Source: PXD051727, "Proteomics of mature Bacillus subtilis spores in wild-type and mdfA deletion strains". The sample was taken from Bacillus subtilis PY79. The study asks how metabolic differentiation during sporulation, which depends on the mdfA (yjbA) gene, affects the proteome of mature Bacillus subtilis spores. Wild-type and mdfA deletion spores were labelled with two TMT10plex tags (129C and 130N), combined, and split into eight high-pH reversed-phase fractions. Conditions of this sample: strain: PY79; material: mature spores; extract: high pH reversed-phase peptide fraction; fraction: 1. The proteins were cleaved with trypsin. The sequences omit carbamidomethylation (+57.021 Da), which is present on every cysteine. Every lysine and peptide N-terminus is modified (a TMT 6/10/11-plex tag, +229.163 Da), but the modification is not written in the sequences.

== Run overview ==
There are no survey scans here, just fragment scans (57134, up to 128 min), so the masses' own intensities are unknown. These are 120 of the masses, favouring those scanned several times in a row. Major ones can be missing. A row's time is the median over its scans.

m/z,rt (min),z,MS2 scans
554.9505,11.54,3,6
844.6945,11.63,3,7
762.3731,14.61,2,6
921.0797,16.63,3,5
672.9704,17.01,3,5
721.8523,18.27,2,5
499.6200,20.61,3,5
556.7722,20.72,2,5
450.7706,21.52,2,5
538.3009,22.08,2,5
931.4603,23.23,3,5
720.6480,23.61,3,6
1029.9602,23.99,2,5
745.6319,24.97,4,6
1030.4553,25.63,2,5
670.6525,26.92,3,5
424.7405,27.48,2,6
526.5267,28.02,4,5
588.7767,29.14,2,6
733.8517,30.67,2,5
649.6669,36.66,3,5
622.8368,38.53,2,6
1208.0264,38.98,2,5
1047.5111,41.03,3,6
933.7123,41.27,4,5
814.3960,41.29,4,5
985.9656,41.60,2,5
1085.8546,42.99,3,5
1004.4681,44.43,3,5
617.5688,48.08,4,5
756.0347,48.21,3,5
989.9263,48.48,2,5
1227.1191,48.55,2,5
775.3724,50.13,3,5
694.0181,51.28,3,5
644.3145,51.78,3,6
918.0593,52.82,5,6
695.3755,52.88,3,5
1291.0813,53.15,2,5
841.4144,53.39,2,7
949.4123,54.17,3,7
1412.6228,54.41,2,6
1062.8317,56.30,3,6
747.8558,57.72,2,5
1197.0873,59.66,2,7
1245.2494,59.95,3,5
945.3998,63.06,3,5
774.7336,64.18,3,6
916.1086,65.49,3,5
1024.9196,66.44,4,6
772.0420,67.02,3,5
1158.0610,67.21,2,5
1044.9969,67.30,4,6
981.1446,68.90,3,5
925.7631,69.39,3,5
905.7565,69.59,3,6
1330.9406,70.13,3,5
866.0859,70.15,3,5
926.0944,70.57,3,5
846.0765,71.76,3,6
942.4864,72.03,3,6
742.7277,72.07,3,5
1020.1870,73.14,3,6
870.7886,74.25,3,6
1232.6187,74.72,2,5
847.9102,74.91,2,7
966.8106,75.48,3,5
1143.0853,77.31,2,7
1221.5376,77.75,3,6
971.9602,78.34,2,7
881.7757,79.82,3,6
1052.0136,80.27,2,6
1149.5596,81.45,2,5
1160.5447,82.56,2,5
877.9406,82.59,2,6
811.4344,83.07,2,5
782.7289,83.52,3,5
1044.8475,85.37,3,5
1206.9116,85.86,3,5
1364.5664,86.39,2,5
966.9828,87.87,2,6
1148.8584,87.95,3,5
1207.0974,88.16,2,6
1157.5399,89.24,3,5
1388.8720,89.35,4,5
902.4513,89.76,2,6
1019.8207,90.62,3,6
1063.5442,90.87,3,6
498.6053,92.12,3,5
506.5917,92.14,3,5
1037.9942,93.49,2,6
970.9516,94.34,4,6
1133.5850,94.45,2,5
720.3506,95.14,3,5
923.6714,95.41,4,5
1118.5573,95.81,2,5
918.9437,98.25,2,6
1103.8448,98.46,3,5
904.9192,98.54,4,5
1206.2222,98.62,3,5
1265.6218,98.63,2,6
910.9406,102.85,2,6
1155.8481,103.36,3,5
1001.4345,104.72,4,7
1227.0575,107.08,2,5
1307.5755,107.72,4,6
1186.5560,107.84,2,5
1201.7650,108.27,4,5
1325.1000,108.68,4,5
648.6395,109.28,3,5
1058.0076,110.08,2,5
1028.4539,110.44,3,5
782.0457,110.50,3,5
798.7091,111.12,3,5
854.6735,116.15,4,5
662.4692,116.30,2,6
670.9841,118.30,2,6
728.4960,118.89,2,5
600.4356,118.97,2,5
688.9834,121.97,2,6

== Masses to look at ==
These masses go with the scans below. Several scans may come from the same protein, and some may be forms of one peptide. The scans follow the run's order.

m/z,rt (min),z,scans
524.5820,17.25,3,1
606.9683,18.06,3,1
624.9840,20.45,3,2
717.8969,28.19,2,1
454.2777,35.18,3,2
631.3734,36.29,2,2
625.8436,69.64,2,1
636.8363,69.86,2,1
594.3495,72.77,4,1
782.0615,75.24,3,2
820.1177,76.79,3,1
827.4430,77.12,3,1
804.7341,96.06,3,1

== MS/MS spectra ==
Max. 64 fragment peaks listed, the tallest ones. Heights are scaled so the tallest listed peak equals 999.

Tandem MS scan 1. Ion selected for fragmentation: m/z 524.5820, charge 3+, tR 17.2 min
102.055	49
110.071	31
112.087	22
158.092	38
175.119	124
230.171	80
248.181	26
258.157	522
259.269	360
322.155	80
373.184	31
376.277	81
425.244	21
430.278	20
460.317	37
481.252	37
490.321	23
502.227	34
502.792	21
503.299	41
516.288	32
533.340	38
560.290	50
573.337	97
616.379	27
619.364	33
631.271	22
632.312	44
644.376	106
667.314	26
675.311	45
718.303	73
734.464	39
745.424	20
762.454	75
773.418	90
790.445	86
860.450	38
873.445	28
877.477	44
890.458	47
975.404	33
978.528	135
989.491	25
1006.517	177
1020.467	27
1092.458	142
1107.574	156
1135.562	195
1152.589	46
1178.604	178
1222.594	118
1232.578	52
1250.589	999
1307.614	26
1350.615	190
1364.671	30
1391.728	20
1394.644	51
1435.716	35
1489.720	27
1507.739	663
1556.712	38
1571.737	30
Proposed sequence: FRGAESEEDM[+15.9949]R
Conf.: 99%
What each peak is:
102.055	49	imm. E
110.071	31	unassigned
112.087	22	imm. R-NH3
158.092	38	y1-NH3
175.119	124	y1
230.171	80	whole tag
248.181	26	unassigned
258.157	522	y2-CH4SO
259.269	360	unassigned
322.155	80	y2
373.184	31	y3-CH4SO
376.277	81	unassigned
425.244	21	unassigned
430.278	20	unassigned
460.317	37	unassigned
481.252	37	unassigned
490.321	23	unassigned
502.227	34	y4-CH4SO
502.792	21	unassigned
503.299	41	unassigned
516.288	32	unassigned
533.340	38	b2
560.290	50	unassigned
573.337	97	b3-NH3
616.379	27	unassigned
619.364	33	unassigned
631.271	22	y5-CH4SO
632.312	44	unassigned
644.376	106	b4-NH3
667.314	26	unassigned
675.311	45	unassigned
718.303	73	y6-CH4SO
734.464	39	unassigned
745.424	20	unassigned
762.454	75	unassigned
773.418	90	b5-NH3
790.445	86	b5
860.450	38	b6-NH3
873.445	28	unassigned
877.477	44	b6
890.458	47	unassigned
975.404	33	y9-CH4SO
978.528	135	a7
989.491	25	b7-NH3
1006.517	177	b7
1020.467	27	unassigned
1092.458	142	unassigned
1107.574	156	a8
1135.562	195	b8
1152.589	46	unassigned
1178.604	178	unassigned
1222.594	118	a9
1232.578	52	b9-H2O
1250.589	999	b9
1307.614	26	unassigned
1350.615	190	unassigned
1364.671	30	unassigned
1391.728	20	unassigned
1394.644	51	unassigned
1435.716	35	unassigned
1489.720	27	unassigned
1507.739	663	unassigned
1556.712	38	unassigned
1571.737	30	precursor

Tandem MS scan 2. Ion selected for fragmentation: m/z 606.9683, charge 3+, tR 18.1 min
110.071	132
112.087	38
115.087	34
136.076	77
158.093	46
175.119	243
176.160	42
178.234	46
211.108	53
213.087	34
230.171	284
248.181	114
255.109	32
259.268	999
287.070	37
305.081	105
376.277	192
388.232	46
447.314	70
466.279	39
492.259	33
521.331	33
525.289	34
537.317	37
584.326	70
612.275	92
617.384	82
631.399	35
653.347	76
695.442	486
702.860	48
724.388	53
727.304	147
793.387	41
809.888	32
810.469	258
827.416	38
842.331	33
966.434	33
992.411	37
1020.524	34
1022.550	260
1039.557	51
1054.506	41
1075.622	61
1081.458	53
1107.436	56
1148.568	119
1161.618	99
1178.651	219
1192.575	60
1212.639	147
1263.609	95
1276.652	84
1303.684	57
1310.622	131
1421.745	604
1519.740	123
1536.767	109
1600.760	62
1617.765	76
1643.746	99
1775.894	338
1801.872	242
Proposed sequence: unassigned

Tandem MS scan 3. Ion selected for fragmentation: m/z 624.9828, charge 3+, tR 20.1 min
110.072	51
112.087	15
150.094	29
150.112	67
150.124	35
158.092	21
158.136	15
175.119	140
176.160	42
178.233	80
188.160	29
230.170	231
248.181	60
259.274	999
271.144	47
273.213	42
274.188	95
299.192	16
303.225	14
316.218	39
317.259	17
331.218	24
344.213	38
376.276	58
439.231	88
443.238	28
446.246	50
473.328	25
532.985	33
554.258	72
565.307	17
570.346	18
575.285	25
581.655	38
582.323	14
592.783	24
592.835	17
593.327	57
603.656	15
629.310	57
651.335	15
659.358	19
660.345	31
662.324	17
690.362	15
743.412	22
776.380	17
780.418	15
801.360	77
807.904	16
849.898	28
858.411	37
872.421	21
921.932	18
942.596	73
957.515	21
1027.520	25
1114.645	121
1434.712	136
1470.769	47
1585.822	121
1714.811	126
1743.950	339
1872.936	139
Proposed sequence: TDESNAKDDYTR
Conf.: 99%
What each peak is:
110.072	51	unassigned
112.087	15	imm. R-NH3
150.094	29	unassigned
150.112	67	unassigned
150.124	35	unassigned
158.092	21	y1-NH3
158.136	15	unassigned
175.119	140	y1
176.160	42	unassigned
178.233	80	unassigned
188.160	29	unassigned
230.170	231	whole tag
248.181	60	unassigned
259.274	999	unassigned
271.144	47	unassigned
273.213	42	unassigned
274.188	95	unassigned
299.192	16	unassigned
303.225	14	a1
316.218	39	unassigned
317.259	17	unassigned
331.218	24	b1
344.213	38	unassigned
376.276	58	unassigned
439.231	88	y3
443.238	28	unassigned
446.246	50	b2
473.328	25	unassigned
532.985	33	unassigned
554.258	72	y4
565.307	17	unassigned
570.346	18	unassigned
575.285	25	b3
581.655	38	unassigned
582.323	14	unassigned
592.783	24	unassigned
592.835	17	unassigned
593.327	57	unassigned
603.656	15	unassigned
629.310	57	unassigned
651.335	15	b8-H2O^2+
659.358	19	unassigned
660.345	31	b8^2+
662.324	17	b4
690.362	15	unassigned
743.412	22	unassigned
776.380	17	unassigned
780.418	15	unassigned
801.360	77	unassigned
807.904	16	unassigned
849.898	28	unassigned
858.411	37	unassigned
872.421	21	unassigned
921.932	18	unassigned
942.596	73	unassigned
957.515	21	unassigned
1027.520	25	unassigned
1114.645	121	unassigned
1434.712	136	b9
1470.769	47	unassigned
1585.822	121	unassigned
1714.811	126	unassigned
1743.950	339	unassigned
1872.936	139	precursor

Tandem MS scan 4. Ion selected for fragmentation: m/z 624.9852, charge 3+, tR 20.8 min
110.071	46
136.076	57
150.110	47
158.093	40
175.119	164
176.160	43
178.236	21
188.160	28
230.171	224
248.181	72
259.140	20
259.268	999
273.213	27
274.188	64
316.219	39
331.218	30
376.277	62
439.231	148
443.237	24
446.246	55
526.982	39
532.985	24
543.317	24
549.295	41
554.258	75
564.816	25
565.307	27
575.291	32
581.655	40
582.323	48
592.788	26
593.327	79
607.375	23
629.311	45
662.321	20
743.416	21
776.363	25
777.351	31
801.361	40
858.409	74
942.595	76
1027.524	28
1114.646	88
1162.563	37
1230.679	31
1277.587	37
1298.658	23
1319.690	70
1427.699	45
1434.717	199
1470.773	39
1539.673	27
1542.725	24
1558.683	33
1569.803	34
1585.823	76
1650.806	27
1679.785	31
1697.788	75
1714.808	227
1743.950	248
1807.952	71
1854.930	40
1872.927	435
The same precursor as scan 3. The peaks in common include that scan's b1, b2, b3, b4, b9, y1, y3 and y4.
Proposed sequence: TDESNAKDDYTR
Conf.: 99%
What each peak is:
110.071	46	unassigned
136.076	57	imm. Y
150.110	47	unassigned
158.093	40	y1-NH3
175.119	164	y1
176.160	43	unassigned
178.236	21	unassigned
188.160	28	unassigned
230.171	224	whole tag
248.181	72	unassigned
259.140	20	y2-NH3
259.268	999	unassigned
273.213	27	unassigned
274.188	64	unassigned
316.219	39	unassigned
331.218	30	b1
376.277	62	unassigned
439.231	148	y3
443.237	24	unassigned
446.246	55	b2
526.982	39	unassigned
532.985	24	unassigned
543.317	24	unassigned
549.295	41	y7^2+
554.258	75	y4
564.816	25	unassigned
565.307	27	unassigned
575.291	32	b3
581.655	40	unassigned
582.323	48	unassigned
592.788	26	unassigned
593.327	79	unassigned
607.375	23	unassigned
629.311	45	unassigned
662.321	20	b4
743.416	21	unassigned
776.363	25	b5
777.351	31	unassigned
801.361	40	unassigned
858.409	74	unassigned
942.595	76	unassigned
1027.524	28	unassigned
1114.646	88	unassigned
1162.563	37	unassigned
1230.679	31	unassigned
1277.587	37	unassigned
1298.658	23	y9
1319.690	70	b8
1427.699	45	y10
1434.717	199	b9
1470.773	39	unassigned
1539.673	27	unassigned
1542.725	24	y11
1558.683	33	unassigned
1569.803	34	unassigned
1585.823	76	unassigned
1650.806	27	unassigned
1679.785	31	unassigned
1697.788	75	unassigned
1714.808	227	unassigned
1743.950	248	unassigned
1807.952	71	unassigned
1854.930	40	unassigned
1872.927	435	precursor

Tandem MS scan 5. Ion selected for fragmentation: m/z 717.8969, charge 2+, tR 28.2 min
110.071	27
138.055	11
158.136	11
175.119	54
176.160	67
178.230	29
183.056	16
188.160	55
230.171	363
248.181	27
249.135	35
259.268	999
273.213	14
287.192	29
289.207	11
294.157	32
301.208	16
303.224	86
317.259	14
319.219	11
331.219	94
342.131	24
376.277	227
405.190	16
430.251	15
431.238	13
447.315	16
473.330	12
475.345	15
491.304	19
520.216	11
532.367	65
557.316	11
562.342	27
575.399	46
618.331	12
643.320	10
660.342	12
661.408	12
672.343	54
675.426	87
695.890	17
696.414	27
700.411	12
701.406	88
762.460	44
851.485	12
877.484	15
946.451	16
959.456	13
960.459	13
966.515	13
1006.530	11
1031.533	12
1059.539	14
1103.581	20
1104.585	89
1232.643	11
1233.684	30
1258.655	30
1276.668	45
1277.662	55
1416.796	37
Proposed sequence: TPEDTEGVK picked at isotope +1
Conf.: 99%
What each peak is:
110.071	27	unassigned
138.055	11	unassigned
158.136	11	unassigned
175.119	54	unassigned
176.160	67	unassigned
178.230	29	unassigned
183.056	16	unassigned
188.160	55	unassigned
230.171	363	whole tag
248.181	27	unassigned
249.135	35	unassigned
259.268	999	unassigned
273.213	14	unassigned
287.192	29	unassigned
289.207	11	unassigned
294.157	32	unassigned
301.208	16	unassigned
303.224	86	a1
317.259	14	unassigned
319.219	11	unassigned
331.219	94	b1
342.131	24	PED internal
376.277	227	y1
405.190	16	unassigned
430.251	15	unassigned
431.238	13	unassigned
447.315	16	unassigned
473.330	12	unassigned
475.345	15	y2
491.304	19	unassigned
520.216	11	unassigned
532.367	65	y3
557.316	11	b3
562.342	27	unassigned
575.399	46	unassigned
618.331	12	unassigned
643.320	10	unassigned
660.342	12	unassigned
661.408	12	y4
672.343	54	b4
675.426	87	unassigned
695.890	17	unassigned
696.414	27	unassigned
700.411	12	unassigned
701.406	88	unassigned
762.460	44	y5
851.485	12	unassigned
877.484	15	y6
946.451	16	unassigned
959.456	13	b7
960.459	13	b7 isotope
966.515	13	unassigned
1006.530	11	y7
1031.533	12	unassigned
1059.539	14	unassigned
1103.581	20	y8
1104.585	89	y8 isotope
1232.643	11	unassigned
1233.684	30	unassigned
1258.655	30	unassigned
1276.668	45	unassigned
1277.662	55	unassigned
1416.796	37	unassigned

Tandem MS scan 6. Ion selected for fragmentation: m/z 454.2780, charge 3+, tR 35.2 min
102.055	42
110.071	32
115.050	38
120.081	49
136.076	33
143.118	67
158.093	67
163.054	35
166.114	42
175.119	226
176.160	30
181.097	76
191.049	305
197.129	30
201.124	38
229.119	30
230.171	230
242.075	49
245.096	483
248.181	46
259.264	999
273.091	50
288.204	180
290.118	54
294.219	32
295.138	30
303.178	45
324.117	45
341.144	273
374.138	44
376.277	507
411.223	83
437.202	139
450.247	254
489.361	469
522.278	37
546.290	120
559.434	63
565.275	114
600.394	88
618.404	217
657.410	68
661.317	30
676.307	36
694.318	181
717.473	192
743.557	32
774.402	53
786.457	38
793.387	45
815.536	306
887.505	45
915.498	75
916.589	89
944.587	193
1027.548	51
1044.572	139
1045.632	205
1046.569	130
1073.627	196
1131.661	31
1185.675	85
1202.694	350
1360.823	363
Proposed sequence: KLDEELR
Conf.: 99%
What each peak is:
102.055	42	imm. E
110.071	32	unassigned
115.050	38	unassigned
120.081	49	unassigned
136.076	33	unassigned
143.118	67	unassigned
158.093	67	y1-NH3
163.054	35	unassigned
166.114	42	unassigned
175.119	226	y1
176.160	30	unassigned
181.097	76	unassigned
191.049	305	unassigned
197.129	30	unassigned
201.124	38	unassigned
229.119	30	unassigned
230.171	230	whole tag
242.075	49	unassigned
245.096	483	unassigned
248.181	46	unassigned
259.264	999	unassigned
273.091	50	unassigned
288.204	180	y2
290.118	54	unassigned
294.219	32	b1^2+
295.138	30	unassigned
303.178	45	unassigned
324.117	45	unassigned
341.144	273	unassigned
374.138	44	unassigned
376.277	507	unassigned
411.223	83	unassigned
437.202	139	unassigned
450.247	254	unassigned
489.361	469	unassigned
522.278	37	unassigned
546.290	120	y4
559.434	63	a1
565.275	114	unassigned
600.394	88	unassigned
618.404	217	unassigned
657.410	68	unassigned
661.317	30	y5
676.307	36	unassigned
694.318	181	unassigned
717.473	192	unassigned
743.557	32	unassigned
774.402	53	y6
786.457	38	unassigned
793.387	45	unassigned
815.536	306	b3
887.505	45	unassigned
915.498	75	unassigned
916.589	89	a4
944.587	193	b4
1027.548	51	unassigned
1044.572	139	unassigned
1045.632	205	a5
1046.569	130	unassigned
1073.627	196	b5
1131.661	31	unassigned
1185.675	85	unassigned
1202.694	350	unassigned
1360.823	363	precursor

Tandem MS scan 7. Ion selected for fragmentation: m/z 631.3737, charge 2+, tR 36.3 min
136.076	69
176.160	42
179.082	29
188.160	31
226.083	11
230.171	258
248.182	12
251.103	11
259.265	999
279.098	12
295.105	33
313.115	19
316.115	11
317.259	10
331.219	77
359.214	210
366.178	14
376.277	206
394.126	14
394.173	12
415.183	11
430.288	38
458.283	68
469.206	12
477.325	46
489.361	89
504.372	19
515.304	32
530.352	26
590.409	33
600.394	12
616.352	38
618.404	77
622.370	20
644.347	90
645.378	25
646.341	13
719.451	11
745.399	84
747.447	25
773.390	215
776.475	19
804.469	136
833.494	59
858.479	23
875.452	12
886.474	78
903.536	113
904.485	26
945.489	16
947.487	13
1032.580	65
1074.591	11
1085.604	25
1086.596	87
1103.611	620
Proposed sequence: EVGEEIK
Conf.: 99%
What each peak is:
136.076	69	unassigned
176.160	42	unassigned
179.082	29	unassigned
188.160	31	unassigned
226.083	11	unassigned
230.171	258	whole tag
248.182	12	unassigned
251.103	11	unassigned
259.265	999	unassigned
279.098	12	unassigned
295.105	33	unassigned
313.115	19	unassigned
316.115	11	GEE internal
317.259	10	unassigned
331.219	77	a1
359.214	210	b1
366.178	14	unassigned
376.277	206	y1
394.126	14	unassigned
394.173	12	unassigned
415.183	11	VGEE internal
430.288	38	a2
458.283	68	b2
469.206	12	unassigned
477.325	46	unassigned
489.361	89	y2
504.372	19	unassigned
515.304	32	b3
530.352	26	unassigned
590.409	33	unassigned
600.394	12	y3-H2O
616.352	38	a4
618.404	77	y3
622.370	20	precursor-H2O^2+
644.347	90	b4
645.378	25	unassigned
646.341	13	unassigned
719.451	11	unassigned
745.399	84	a5
747.447	25	y4
773.390	215	b5
776.475	19	unassigned
804.469	136	y5
833.494	59	unassigned
858.479	23	a6
875.452	12	unassigned
886.474	78	b6
903.536	113	y6
904.485	26	unassigned
945.489	16	unassigned
947.487	13	unassigned
1032.580	65	unassigned
1074.591	11	unassigned
1085.604	25	unassigned
1086.596	87	unassigned
1103.611	620	unassigned

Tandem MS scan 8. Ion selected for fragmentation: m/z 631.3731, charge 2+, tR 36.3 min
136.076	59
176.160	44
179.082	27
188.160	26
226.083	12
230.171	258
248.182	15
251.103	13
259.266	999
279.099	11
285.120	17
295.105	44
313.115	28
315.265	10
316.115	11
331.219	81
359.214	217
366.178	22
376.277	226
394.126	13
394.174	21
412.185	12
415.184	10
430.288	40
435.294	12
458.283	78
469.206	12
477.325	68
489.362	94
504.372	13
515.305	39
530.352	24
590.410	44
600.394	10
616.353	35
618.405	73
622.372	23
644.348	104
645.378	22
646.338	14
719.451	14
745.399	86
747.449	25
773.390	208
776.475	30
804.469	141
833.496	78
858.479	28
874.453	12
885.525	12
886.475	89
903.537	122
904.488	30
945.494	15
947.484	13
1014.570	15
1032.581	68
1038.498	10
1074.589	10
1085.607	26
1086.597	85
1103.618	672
The same precursor as scan 7 and at about the same time. Shared peaks include that scan's b5, b6, y1, y2, y3, y4, y5 and y6.
Proposed sequence: EVGEEIK
Conf.: 99%
What each peak is:
136.076	59	unassigned
176.160	44	unassigned
179.082	27	unassigned
188.160	26	unassigned
226.083	12	unassigned
230.171	258	whole tag
248.182	15	unassigned
251.103	13	unassigned
259.266	999	unassigned
279.099	11	unassigned
285.120	17	unassigned
295.105	44	unassigned
313.115	28	unassigned
315.265	10	unassigned
316.115	11	GEE internal
331.219	81	a1
359.214	217	b1
366.178	22	unassigned
376.277	226	y1
394.126	13	unassigned
394.174	21	unassigned
412.185	12	unassigned
415.184	10	VGEE internal
430.288	40	a2
435.294	12	unassigned
458.283	78	b2
469.206	12	unassigned
477.325	68	unassigned
489.362	94	y2
504.372	13	unassigned
515.305	39	b3
530.352	24	unassigned
590.410	44	unassigned
600.394	10	y3-H2O
616.353	35	a4
618.405	73	y3
622.372	23	precursor-H2O^2+
644.348	104	b4
645.378	22	unassigned
646.338	14	unassigned
719.451	14	unassigned
745.399	86	a5
747.449	25	y4
773.390	208	b5
776.475	30	unassigned
804.469	141	y5
833.496	78	unassigned
858.479	28	a6
874.453	12	unassigned
885.525	12	y6-H2O
886.475	89	b6
903.537	122	y6
904.488	30	unassigned
945.494	15	unassigned
947.484	13	unassigned
1014.570	15	unassigned
1032.581	68	unassigned
1038.498	10	unassigned
1074.589	10	unassigned
1085.607	26	unassigned
1086.597	85	unassigned
1103.618	672	unassigned

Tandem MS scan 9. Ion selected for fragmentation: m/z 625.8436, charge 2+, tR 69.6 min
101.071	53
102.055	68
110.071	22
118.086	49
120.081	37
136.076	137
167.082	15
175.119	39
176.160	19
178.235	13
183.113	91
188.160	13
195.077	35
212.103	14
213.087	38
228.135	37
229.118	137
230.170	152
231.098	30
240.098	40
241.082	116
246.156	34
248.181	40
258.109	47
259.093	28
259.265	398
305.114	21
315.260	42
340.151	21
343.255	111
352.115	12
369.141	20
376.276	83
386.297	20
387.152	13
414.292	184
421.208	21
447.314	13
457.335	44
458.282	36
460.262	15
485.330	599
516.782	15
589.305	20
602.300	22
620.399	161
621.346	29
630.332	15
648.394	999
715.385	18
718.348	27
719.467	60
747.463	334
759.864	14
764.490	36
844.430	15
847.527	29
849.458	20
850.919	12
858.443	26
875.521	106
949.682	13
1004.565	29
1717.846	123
Proposed sequence: LAAYVQEEV
Conf.: 99%
What each peak is:
101.071	53	imm. Q
102.055	68	imm. E
110.071	22	unassigned
118.086	49	y1
120.081	37	unassigned
136.076	137	imm. Y
167.082	15	unassigned
175.119	39	unassigned
176.160	19	unassigned
178.235	13	unassigned
183.113	91	unassigned
188.160	13	unassigned
195.077	35	unassigned
212.103	14	unassigned
213.087	38	unassigned
228.135	37	VQ internal
229.118	137	y2-H2O
230.170	152	whole tag
231.098	30	EE-CO internal
240.098	40	QE-H2O internal
241.082	116	EE-H2O internal
246.156	34	unassigned
248.181	40	unassigned
258.109	47	QE internal
259.093	28	EE internal
259.265	398	unassigned
305.114	21	unassigned
315.260	42	a1
340.151	21	unassigned
343.255	111	b1
352.115	12	unassigned
369.141	20	QEE-H2O internal
376.276	83	unassigned
386.297	20	a2
387.152	13	QEE internal
414.292	184	b2
421.208	21	unassigned
447.314	13	unassigned
457.335	44	a3
458.282	36	unassigned
460.262	15	unassigned
485.330	599	b3
516.782	15	unassigned
589.305	20	unassigned
602.300	22	unassigned
620.399	161	a4
621.346	29	unassigned
630.332	15	unassigned
648.394	999	b4
715.385	18	unassigned
718.348	27	unassigned
719.467	60	a5
747.463	334	b5
759.864	14	unassigned
764.490	36	unassigned
844.430	15	unassigned
847.527	29	a6
849.458	20	unassigned
850.919	12	unassigned
858.443	26	unassigned
875.521	106	b6
949.682	13	unassigned
1004.565	29	b7
1717.846	123	unassigned

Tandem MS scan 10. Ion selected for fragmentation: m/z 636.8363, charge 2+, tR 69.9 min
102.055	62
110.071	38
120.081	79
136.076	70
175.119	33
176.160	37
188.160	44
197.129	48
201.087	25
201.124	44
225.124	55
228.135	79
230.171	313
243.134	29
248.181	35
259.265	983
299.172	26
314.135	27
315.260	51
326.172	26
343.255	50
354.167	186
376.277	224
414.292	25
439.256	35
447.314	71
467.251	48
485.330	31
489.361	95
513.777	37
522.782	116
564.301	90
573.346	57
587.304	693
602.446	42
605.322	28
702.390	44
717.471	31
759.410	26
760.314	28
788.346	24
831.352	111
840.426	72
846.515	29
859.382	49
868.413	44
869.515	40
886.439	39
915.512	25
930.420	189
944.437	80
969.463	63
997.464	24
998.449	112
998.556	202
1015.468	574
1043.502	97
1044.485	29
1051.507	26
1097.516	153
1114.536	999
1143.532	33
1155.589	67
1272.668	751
Proposed sequence: LAAYVQEEV, carrying a sodium ion in place of a proton (+21.982 Da) at an undetermined site
Conf.: 30%
Alternative assignments: another sequence or form 70%
What each peak is:
102.055	62	imm. E
110.071	38	unassigned
120.081	79	unassigned
136.076	70	imm. Y
175.119	33	unassigned
176.160	37	unassigned
188.160	44	unassigned
197.129	48	unassigned
201.087	25	unassigned
201.124	44	unassigned
225.124	55	unassigned
228.135	79	unassigned
230.171	313	whole tag
243.134	29	unassigned
248.181	35	unassigned
259.265	983	unassigned
299.172	26	unassigned
314.135	27	unassigned
315.260	51	a1
326.172	26	unassigned
343.255	50	b1
354.167	186	unassigned
376.277	224	unassigned
414.292	25	b2
439.256	35	unassigned
447.314	71	unassigned
467.251	48	unassigned
485.330	31	b3
489.361	95	unassigned
513.777	37	unassigned
522.782	116	unassigned
564.301	90	unassigned
573.346	57	unassigned
587.304	693	unassigned
602.446	42	unassigned
605.322	28	unassigned
702.390	44	unassigned
717.471	31	unassigned
759.410	26	unassigned
760.314	28	unassigned
788.346	24	y6
831.352	111	unassigned
840.426	72	unassigned
846.515	29	unassigned
859.382	49	y7
868.413	44	unassigned
869.515	40	unassigned
886.439	39	unassigned
915.512	25	unassigned
930.420	189	y8
944.437	80	unassigned
969.463	63	unassigned
997.464	24	unassigned
998.449	112	unassigned
998.556	202	unassigned
1015.468	574	unassigned
1043.502	97	unassigned
1044.485	29	unassigned
1051.507	26	unassigned
1097.516	153	unassigned
1114.536	999	unassigned
1143.532	33	unassigned
1155.589	67	b8
1272.668	751	precursor

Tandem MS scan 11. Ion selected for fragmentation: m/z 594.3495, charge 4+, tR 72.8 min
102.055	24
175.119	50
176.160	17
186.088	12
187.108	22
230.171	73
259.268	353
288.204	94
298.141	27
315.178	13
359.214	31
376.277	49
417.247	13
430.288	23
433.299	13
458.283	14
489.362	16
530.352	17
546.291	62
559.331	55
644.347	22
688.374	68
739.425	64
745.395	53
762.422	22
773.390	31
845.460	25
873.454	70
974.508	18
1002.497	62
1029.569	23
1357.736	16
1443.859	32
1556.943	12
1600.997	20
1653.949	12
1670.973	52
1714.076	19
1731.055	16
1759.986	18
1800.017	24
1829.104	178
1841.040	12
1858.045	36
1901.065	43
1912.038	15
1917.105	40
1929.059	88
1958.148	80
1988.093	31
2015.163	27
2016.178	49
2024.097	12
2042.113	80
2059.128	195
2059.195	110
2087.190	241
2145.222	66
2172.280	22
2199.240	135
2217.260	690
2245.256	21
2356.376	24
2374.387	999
Compared with scan 6, the neutral mass is about 1013.56 Da heavier. The peaks in common include scan 6's y1, y2 and y4. Shifted by that mass: that scan's b3 to 1829.104 (b10 here), b4 to 1958.148 (b11 here), b5 to 2087.190 (b12 here).
Proposed sequence: EVGEEIKKLDEELR
Conf.: 99%
What each peak is:
102.055	24	imm. E
175.119	50	y1
176.160	17	unassigned
186.088	12	unassigned
187.108	22	unassigned
230.171	73	whole tag
259.268	353	unassigned
288.204	94	y2
298.141	27	unassigned
315.178	13	unassigned
359.214	31	b1
376.277	49	unassigned
417.247	13	y3
430.288	23	a2
433.299	13	unassigned
458.283	14	b2
489.362	16	unassigned
530.352	17	unassigned
546.291	62	y4
559.331	55	unassigned
644.347	22	b4
688.374	68	unassigned
739.425	64	unassigned
745.395	53	a5
762.422	22	unassigned
773.390	31	b5
845.460	25	unassigned
873.454	70	unassigned
974.508	18	unassigned
1002.497	62	unassigned
1029.569	23	unassigned
1357.736	16	unassigned
1443.859	32	unassigned
1556.943	12	unassigned
1600.997	20	b8
1653.949	12	unassigned
1670.973	52	unassigned
1714.076	19	b9
1731.055	16	y10
1759.986	18	unassigned
1800.017	24	unassigned
1829.104	178	b10
1841.040	12	unassigned
1858.045	36	unassigned
1901.065	43	unassigned
1912.038	15	unassigned
1917.105	40	y12
1929.059	88	unassigned
1958.148	80	b11
1988.093	31	unassigned
2015.163	27	unassigned
2016.178	49	y13
2024.097	12	unassigned
2042.113	80	unassigned
2059.128	195	unassigned
2059.195	110	a12
2087.190	241	b12
2145.222	66	unassigned
2172.280	22	unassigned
2199.240	135	unassigned
2217.260	690	unassigned
2245.256	21	unassigned
2356.376	24	unassigned
2374.387	999	precursor

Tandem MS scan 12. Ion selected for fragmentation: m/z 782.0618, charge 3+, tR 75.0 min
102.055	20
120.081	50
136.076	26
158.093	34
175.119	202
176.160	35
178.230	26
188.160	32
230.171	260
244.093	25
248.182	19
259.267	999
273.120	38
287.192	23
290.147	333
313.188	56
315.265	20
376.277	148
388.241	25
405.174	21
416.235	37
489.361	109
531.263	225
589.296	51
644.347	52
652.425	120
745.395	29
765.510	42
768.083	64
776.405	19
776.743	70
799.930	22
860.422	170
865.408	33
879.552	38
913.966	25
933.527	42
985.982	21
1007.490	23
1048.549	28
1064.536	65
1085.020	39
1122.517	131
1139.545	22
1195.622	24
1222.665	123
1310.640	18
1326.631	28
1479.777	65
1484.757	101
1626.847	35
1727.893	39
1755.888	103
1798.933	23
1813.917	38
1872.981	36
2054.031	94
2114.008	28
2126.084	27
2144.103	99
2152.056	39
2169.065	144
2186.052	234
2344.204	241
Proposed sequence: GEDLTDFDKFEALDDR
Conf.: 99%
What each peak is:
102.055	20	imm. E
120.081	50	imm. F
136.076	26	unassigned
158.093	34	y1-NH3
175.119	202	y1
176.160	35	unassigned
178.230	26	unassigned
188.160	32	unassigned
230.171	260	whole tag
244.093	25	unassigned
248.182	19	unassigned
259.267	999	unassigned
273.120	38	y2-NH3
287.192	23	b1
290.147	333	y2
313.188	56	unassigned
315.265	20	unassigned
376.277	148	unassigned
388.241	25	a2
405.174	21	y3
416.235	37	b2
489.361	109	unassigned
531.263	225	b3
589.296	51	y5
644.347	52	b4
652.425	120	unassigned
745.395	29	b5
765.510	42	unassigned
768.083	64	unassigned
776.405	19	unassigned
776.743	70	unassigned
799.930	22	unassigned
860.422	170	b6
865.408	33	y7
879.552	38	unassigned
913.966	25	b12^2+
933.527	42	unassigned
985.982	21	unassigned
1007.490	23	b7
1048.549	28	unassigned
1064.536	65	unassigned
1085.020	39	unassigned
1122.517	131	b8
1139.545	22	unassigned
1195.622	24	unassigned
1222.665	123	y8
1310.640	18	unassigned
1326.631	28	unassigned
1479.777	65	b9
1484.757	101	y10
1626.847	35	b10
1727.893	39	a11
1755.888	103	b11
1798.933	23	unassigned
1813.917	38	y13
1872.981	36	unassigned
2054.031	94	unassigned
2114.008	28	unassigned
2126.084	27	unassigned
2144.103	99	unassigned
2152.056	39	b15-H2O
2169.065	144	unassigned
2186.052	234	unassigned
2344.204	241	unassigned

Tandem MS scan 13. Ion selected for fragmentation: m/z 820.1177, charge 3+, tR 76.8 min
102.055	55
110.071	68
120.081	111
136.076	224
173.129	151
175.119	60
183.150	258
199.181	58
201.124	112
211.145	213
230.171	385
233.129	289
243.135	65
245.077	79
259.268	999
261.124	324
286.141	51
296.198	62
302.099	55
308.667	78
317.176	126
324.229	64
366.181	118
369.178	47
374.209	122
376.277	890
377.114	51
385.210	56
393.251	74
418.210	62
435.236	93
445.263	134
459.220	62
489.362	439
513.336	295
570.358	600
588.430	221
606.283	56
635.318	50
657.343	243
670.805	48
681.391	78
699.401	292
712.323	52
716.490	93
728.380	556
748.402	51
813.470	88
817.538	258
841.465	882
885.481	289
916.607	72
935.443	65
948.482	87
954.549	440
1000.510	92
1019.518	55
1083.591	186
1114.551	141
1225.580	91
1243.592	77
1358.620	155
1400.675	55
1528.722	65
Proposed sequence: SQPDALIESDDAAVTQVIK
Conf.: 99%
What each peak is:
102.055	55	imm. E
110.071	68	unassigned
120.081	111	unassigned
136.076	224	unassigned
173.129	151	unassigned
175.119	60	unassigned
183.150	258	unassigned
199.181	58	unassigned
201.124	112	unassigned
211.145	213	unassigned
230.171	385	whole tag
233.129	289	unassigned
243.135	65	unassigned
245.077	79	unassigned
259.268	999	unassigned
261.124	324	unassigned
286.141	51	unassigned
296.198	62	unassigned
302.099	55	DDA internal
308.667	78	unassigned
317.176	126	unassigned
324.229	64	unassigned
366.181	118	unassigned
369.178	47	unassigned
374.209	122	unassigned
376.277	890	y1
377.114	51	unassigned
385.210	56	unassigned
393.251	74	unassigned
418.210	62	unassigned
435.236	93	unassigned
445.263	134	b2
459.220	62	unassigned
489.362	439	y2
513.336	295	unassigned
570.358	600	unassigned
588.430	221	y3
606.283	56	unassigned
635.318	50	unassigned
657.343	243	b4
670.805	48	unassigned
681.391	78	unassigned
699.401	292	unassigned
712.323	52	unassigned
716.490	93	y4
728.380	556	b5
748.402	51	unassigned
813.470	88	a6
817.538	258	y5
841.465	882	b6
885.481	289	unassigned
916.607	72	y6
935.443	65	unassigned
948.482	87	unassigned
954.549	440	b7
1000.510	92	unassigned
1019.518	55	unassigned
1083.591	186	b8
1114.551	141	unassigned
1225.580	91	unassigned
1243.592	77	unassigned
1358.620	155	unassigned
1400.675	55	b11
1528.722	65	unassigned

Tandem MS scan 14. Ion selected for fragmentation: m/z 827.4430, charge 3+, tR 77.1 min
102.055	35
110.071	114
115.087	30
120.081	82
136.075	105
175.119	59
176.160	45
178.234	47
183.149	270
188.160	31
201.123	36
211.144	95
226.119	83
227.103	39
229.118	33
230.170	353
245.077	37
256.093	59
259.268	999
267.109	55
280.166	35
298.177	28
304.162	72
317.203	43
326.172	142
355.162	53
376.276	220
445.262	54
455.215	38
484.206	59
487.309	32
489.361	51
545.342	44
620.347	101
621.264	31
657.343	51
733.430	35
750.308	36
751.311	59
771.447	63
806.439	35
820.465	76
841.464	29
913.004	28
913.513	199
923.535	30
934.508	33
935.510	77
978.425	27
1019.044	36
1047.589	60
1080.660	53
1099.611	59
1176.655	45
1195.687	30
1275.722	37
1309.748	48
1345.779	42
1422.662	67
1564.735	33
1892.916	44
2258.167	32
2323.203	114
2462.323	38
Proposed sequence: SQPDALIESDDAAVTQVIK with a sodium ion in place of a proton (+21.982 Da) (unlocalised)
Conf.: 40%
Alternative assignments: another sequence or form 60%
What each peak is:
102.055	35	imm. E
110.071	114	unassigned
115.087	30	unassigned
120.081	82	unassigned
136.075	105	unassigned
175.119	59	unassigned
176.160	45	unassigned
178.234	47	unassigned
183.149	270	unassigned
188.160	31	unassigned
201.123	36	unassigned
211.144	95	unassigned
226.119	83	unassigned
227.103	39	unassigned
229.118	33	unassigned
230.170	353	whole tag
245.077	37	unassigned
256.093	59	unassigned
259.268	999	unassigned
267.109	55	unassigned
280.166	35	unassigned
298.177	28	unassigned
304.162	72	unassigned
317.203	43	b1
326.172	142	unassigned
355.162	53	unassigned
376.276	220	y1
445.262	54	b2
455.215	38	unassigned
484.206	59	unassigned
487.309	32	unassigned
489.361	51	y2
545.342	44	unassigned
620.347	101	unassigned
621.264	31	unassigned
657.343	51	b4
733.430	35	unassigned
750.308	36	unassigned
751.311	59	unassigned
771.447	63	unassigned
806.439	35	unassigned
820.465	76	unassigned
841.464	29	b6
913.004	28	unassigned
913.513	199	unassigned
923.535	30	unassigned
934.508	33	unassigned
935.510	77	unassigned
978.425	27	unassigned
1019.044	36	unassigned
1047.589	60	unassigned
1080.660	53	unassigned
1099.611	59	unassigned
1176.655	45	unassigned
1195.687	30	unassigned
1275.722	37	unassigned
1309.748	48	unassigned
1345.779	42	unassigned
1422.662	67	b11
1564.735	33	b13
1892.916	44	b16
2258.167	32	unassigned
2323.203	114	unassigned
2462.323	38	unassigned

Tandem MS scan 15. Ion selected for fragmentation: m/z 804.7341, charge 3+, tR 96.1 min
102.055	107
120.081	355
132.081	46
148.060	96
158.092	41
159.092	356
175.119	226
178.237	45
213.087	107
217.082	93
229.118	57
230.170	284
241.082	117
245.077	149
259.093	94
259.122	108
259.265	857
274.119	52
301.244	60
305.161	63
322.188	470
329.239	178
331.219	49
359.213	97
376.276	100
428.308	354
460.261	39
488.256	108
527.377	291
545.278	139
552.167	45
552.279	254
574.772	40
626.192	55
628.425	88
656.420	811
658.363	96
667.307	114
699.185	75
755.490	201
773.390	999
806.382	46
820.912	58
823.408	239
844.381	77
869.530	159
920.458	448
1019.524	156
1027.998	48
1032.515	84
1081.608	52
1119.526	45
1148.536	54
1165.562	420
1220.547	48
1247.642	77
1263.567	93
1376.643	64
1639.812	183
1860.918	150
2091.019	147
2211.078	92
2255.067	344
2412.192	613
Proposed sequence: EEGLDFVLDNLDRDTEFR
Conf.: 99%
What each peak is:
102.055	107	imm. E
120.081	355	imm. F
132.081	46	unassigned
148.060	96	unassigned
158.092	41	y1-NH3
159.092	356	unassigned
175.119	226	y1
178.237	45	unassigned
213.087	107	unassigned
217.082	93	DT internal
229.118	57	LD internal
230.170	284	whole tag
241.082	117	unassigned
245.077	149	unassigned
259.093	94	unassigned
259.122	108	unassigned
259.265	857	unassigned
274.119	52	unassigned
301.244	60	unassigned
305.161	63	y2-NH3
322.188	470	y2
329.239	178	unassigned
331.219	49	a1
359.213	97	b1
376.276	100	unassigned
428.308	354	unassigned
460.261	39	a2
488.256	108	b2
527.377	291	unassigned
545.278	139	b3
552.167	45	unassigned
552.279	254	y4
574.772	40	y9-NH3^2+
626.192	55	unassigned
628.425	88	unassigned
656.420	811	unassigned
658.363	96	b4
667.307	114	y5
699.185	75	unassigned
755.490	201	unassigned
773.390	999	b5
806.382	46	y6-NH3
820.912	58	unassigned
823.408	239	y6
844.381	77	unassigned
869.530	159	unassigned
920.458	448	b6
1019.524	156	b7
1027.998	48	unassigned
1032.515	84	unassigned
1081.608	52	unassigned
1119.526	45	unassigned
1148.536	54	y9-NH3
1165.562	420	y9
1220.547	48	unassigned
1247.642	77	b9
1263.567	93	y10-NH3
1376.643	64	y11-NH3
1639.812	183	y13
1860.918	150	b14
2091.019	147	b16
2211.078	92	unassigned
2255.067	344	unassigned
2412.192	613	precursor

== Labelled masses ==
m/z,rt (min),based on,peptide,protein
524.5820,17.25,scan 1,FRGAESEEDM[+15.9949]R,tilS
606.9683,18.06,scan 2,unknown,-
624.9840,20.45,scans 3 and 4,TDESNAKDDYTR,tilS
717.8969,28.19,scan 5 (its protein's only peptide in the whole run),TPEDTEGVK picked at isotope +1,argR (rests on one peptide)
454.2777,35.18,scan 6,KLDEELR,serS
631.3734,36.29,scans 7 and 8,EVGEEIK,serS
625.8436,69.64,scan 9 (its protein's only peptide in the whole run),LAAYVQEEV,crh (rests on one peptide)
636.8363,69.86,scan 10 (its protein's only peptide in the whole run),"LAAYVQEEV, carrying a sodium ion in place of a proton (+21.982 Da) at an undetermined site (only a guess)","crh, if the peptide is right (rests on one peptide)"
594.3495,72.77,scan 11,EVGEEIKKLDEELR,serS
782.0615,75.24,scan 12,GEDLTDFDKFEALDDR,serS
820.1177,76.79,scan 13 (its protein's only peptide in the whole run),SQPDALIESDDAAVTQVIK,pxpA (rests on one peptide)
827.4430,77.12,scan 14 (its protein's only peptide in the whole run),"SQPDALIESDDAAVTQVIK and a sodium ion in place of a proton (+21.982 Da), position not fixed by the fragments (only a guess)","pxpA, if the peptide is right (rests on one peptide)"
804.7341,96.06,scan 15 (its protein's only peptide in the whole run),EEGLDFVLDNLDRDTEFR,gerKC (rests on one peptide)

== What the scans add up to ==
- Scans 1, 3 and 4: 2 peptides of tRNA(Ile)-lysidine synthase (tilS, P37563). These scans cover residues 56-66 and 186-197 of its 472 residues.
- Scans 6, 7, 8, 11 and 12: 4 peptides of Serine--tRNA ligase (serS, P37464). These scans cover residues 22-37 and 78-91 of its 425 residues.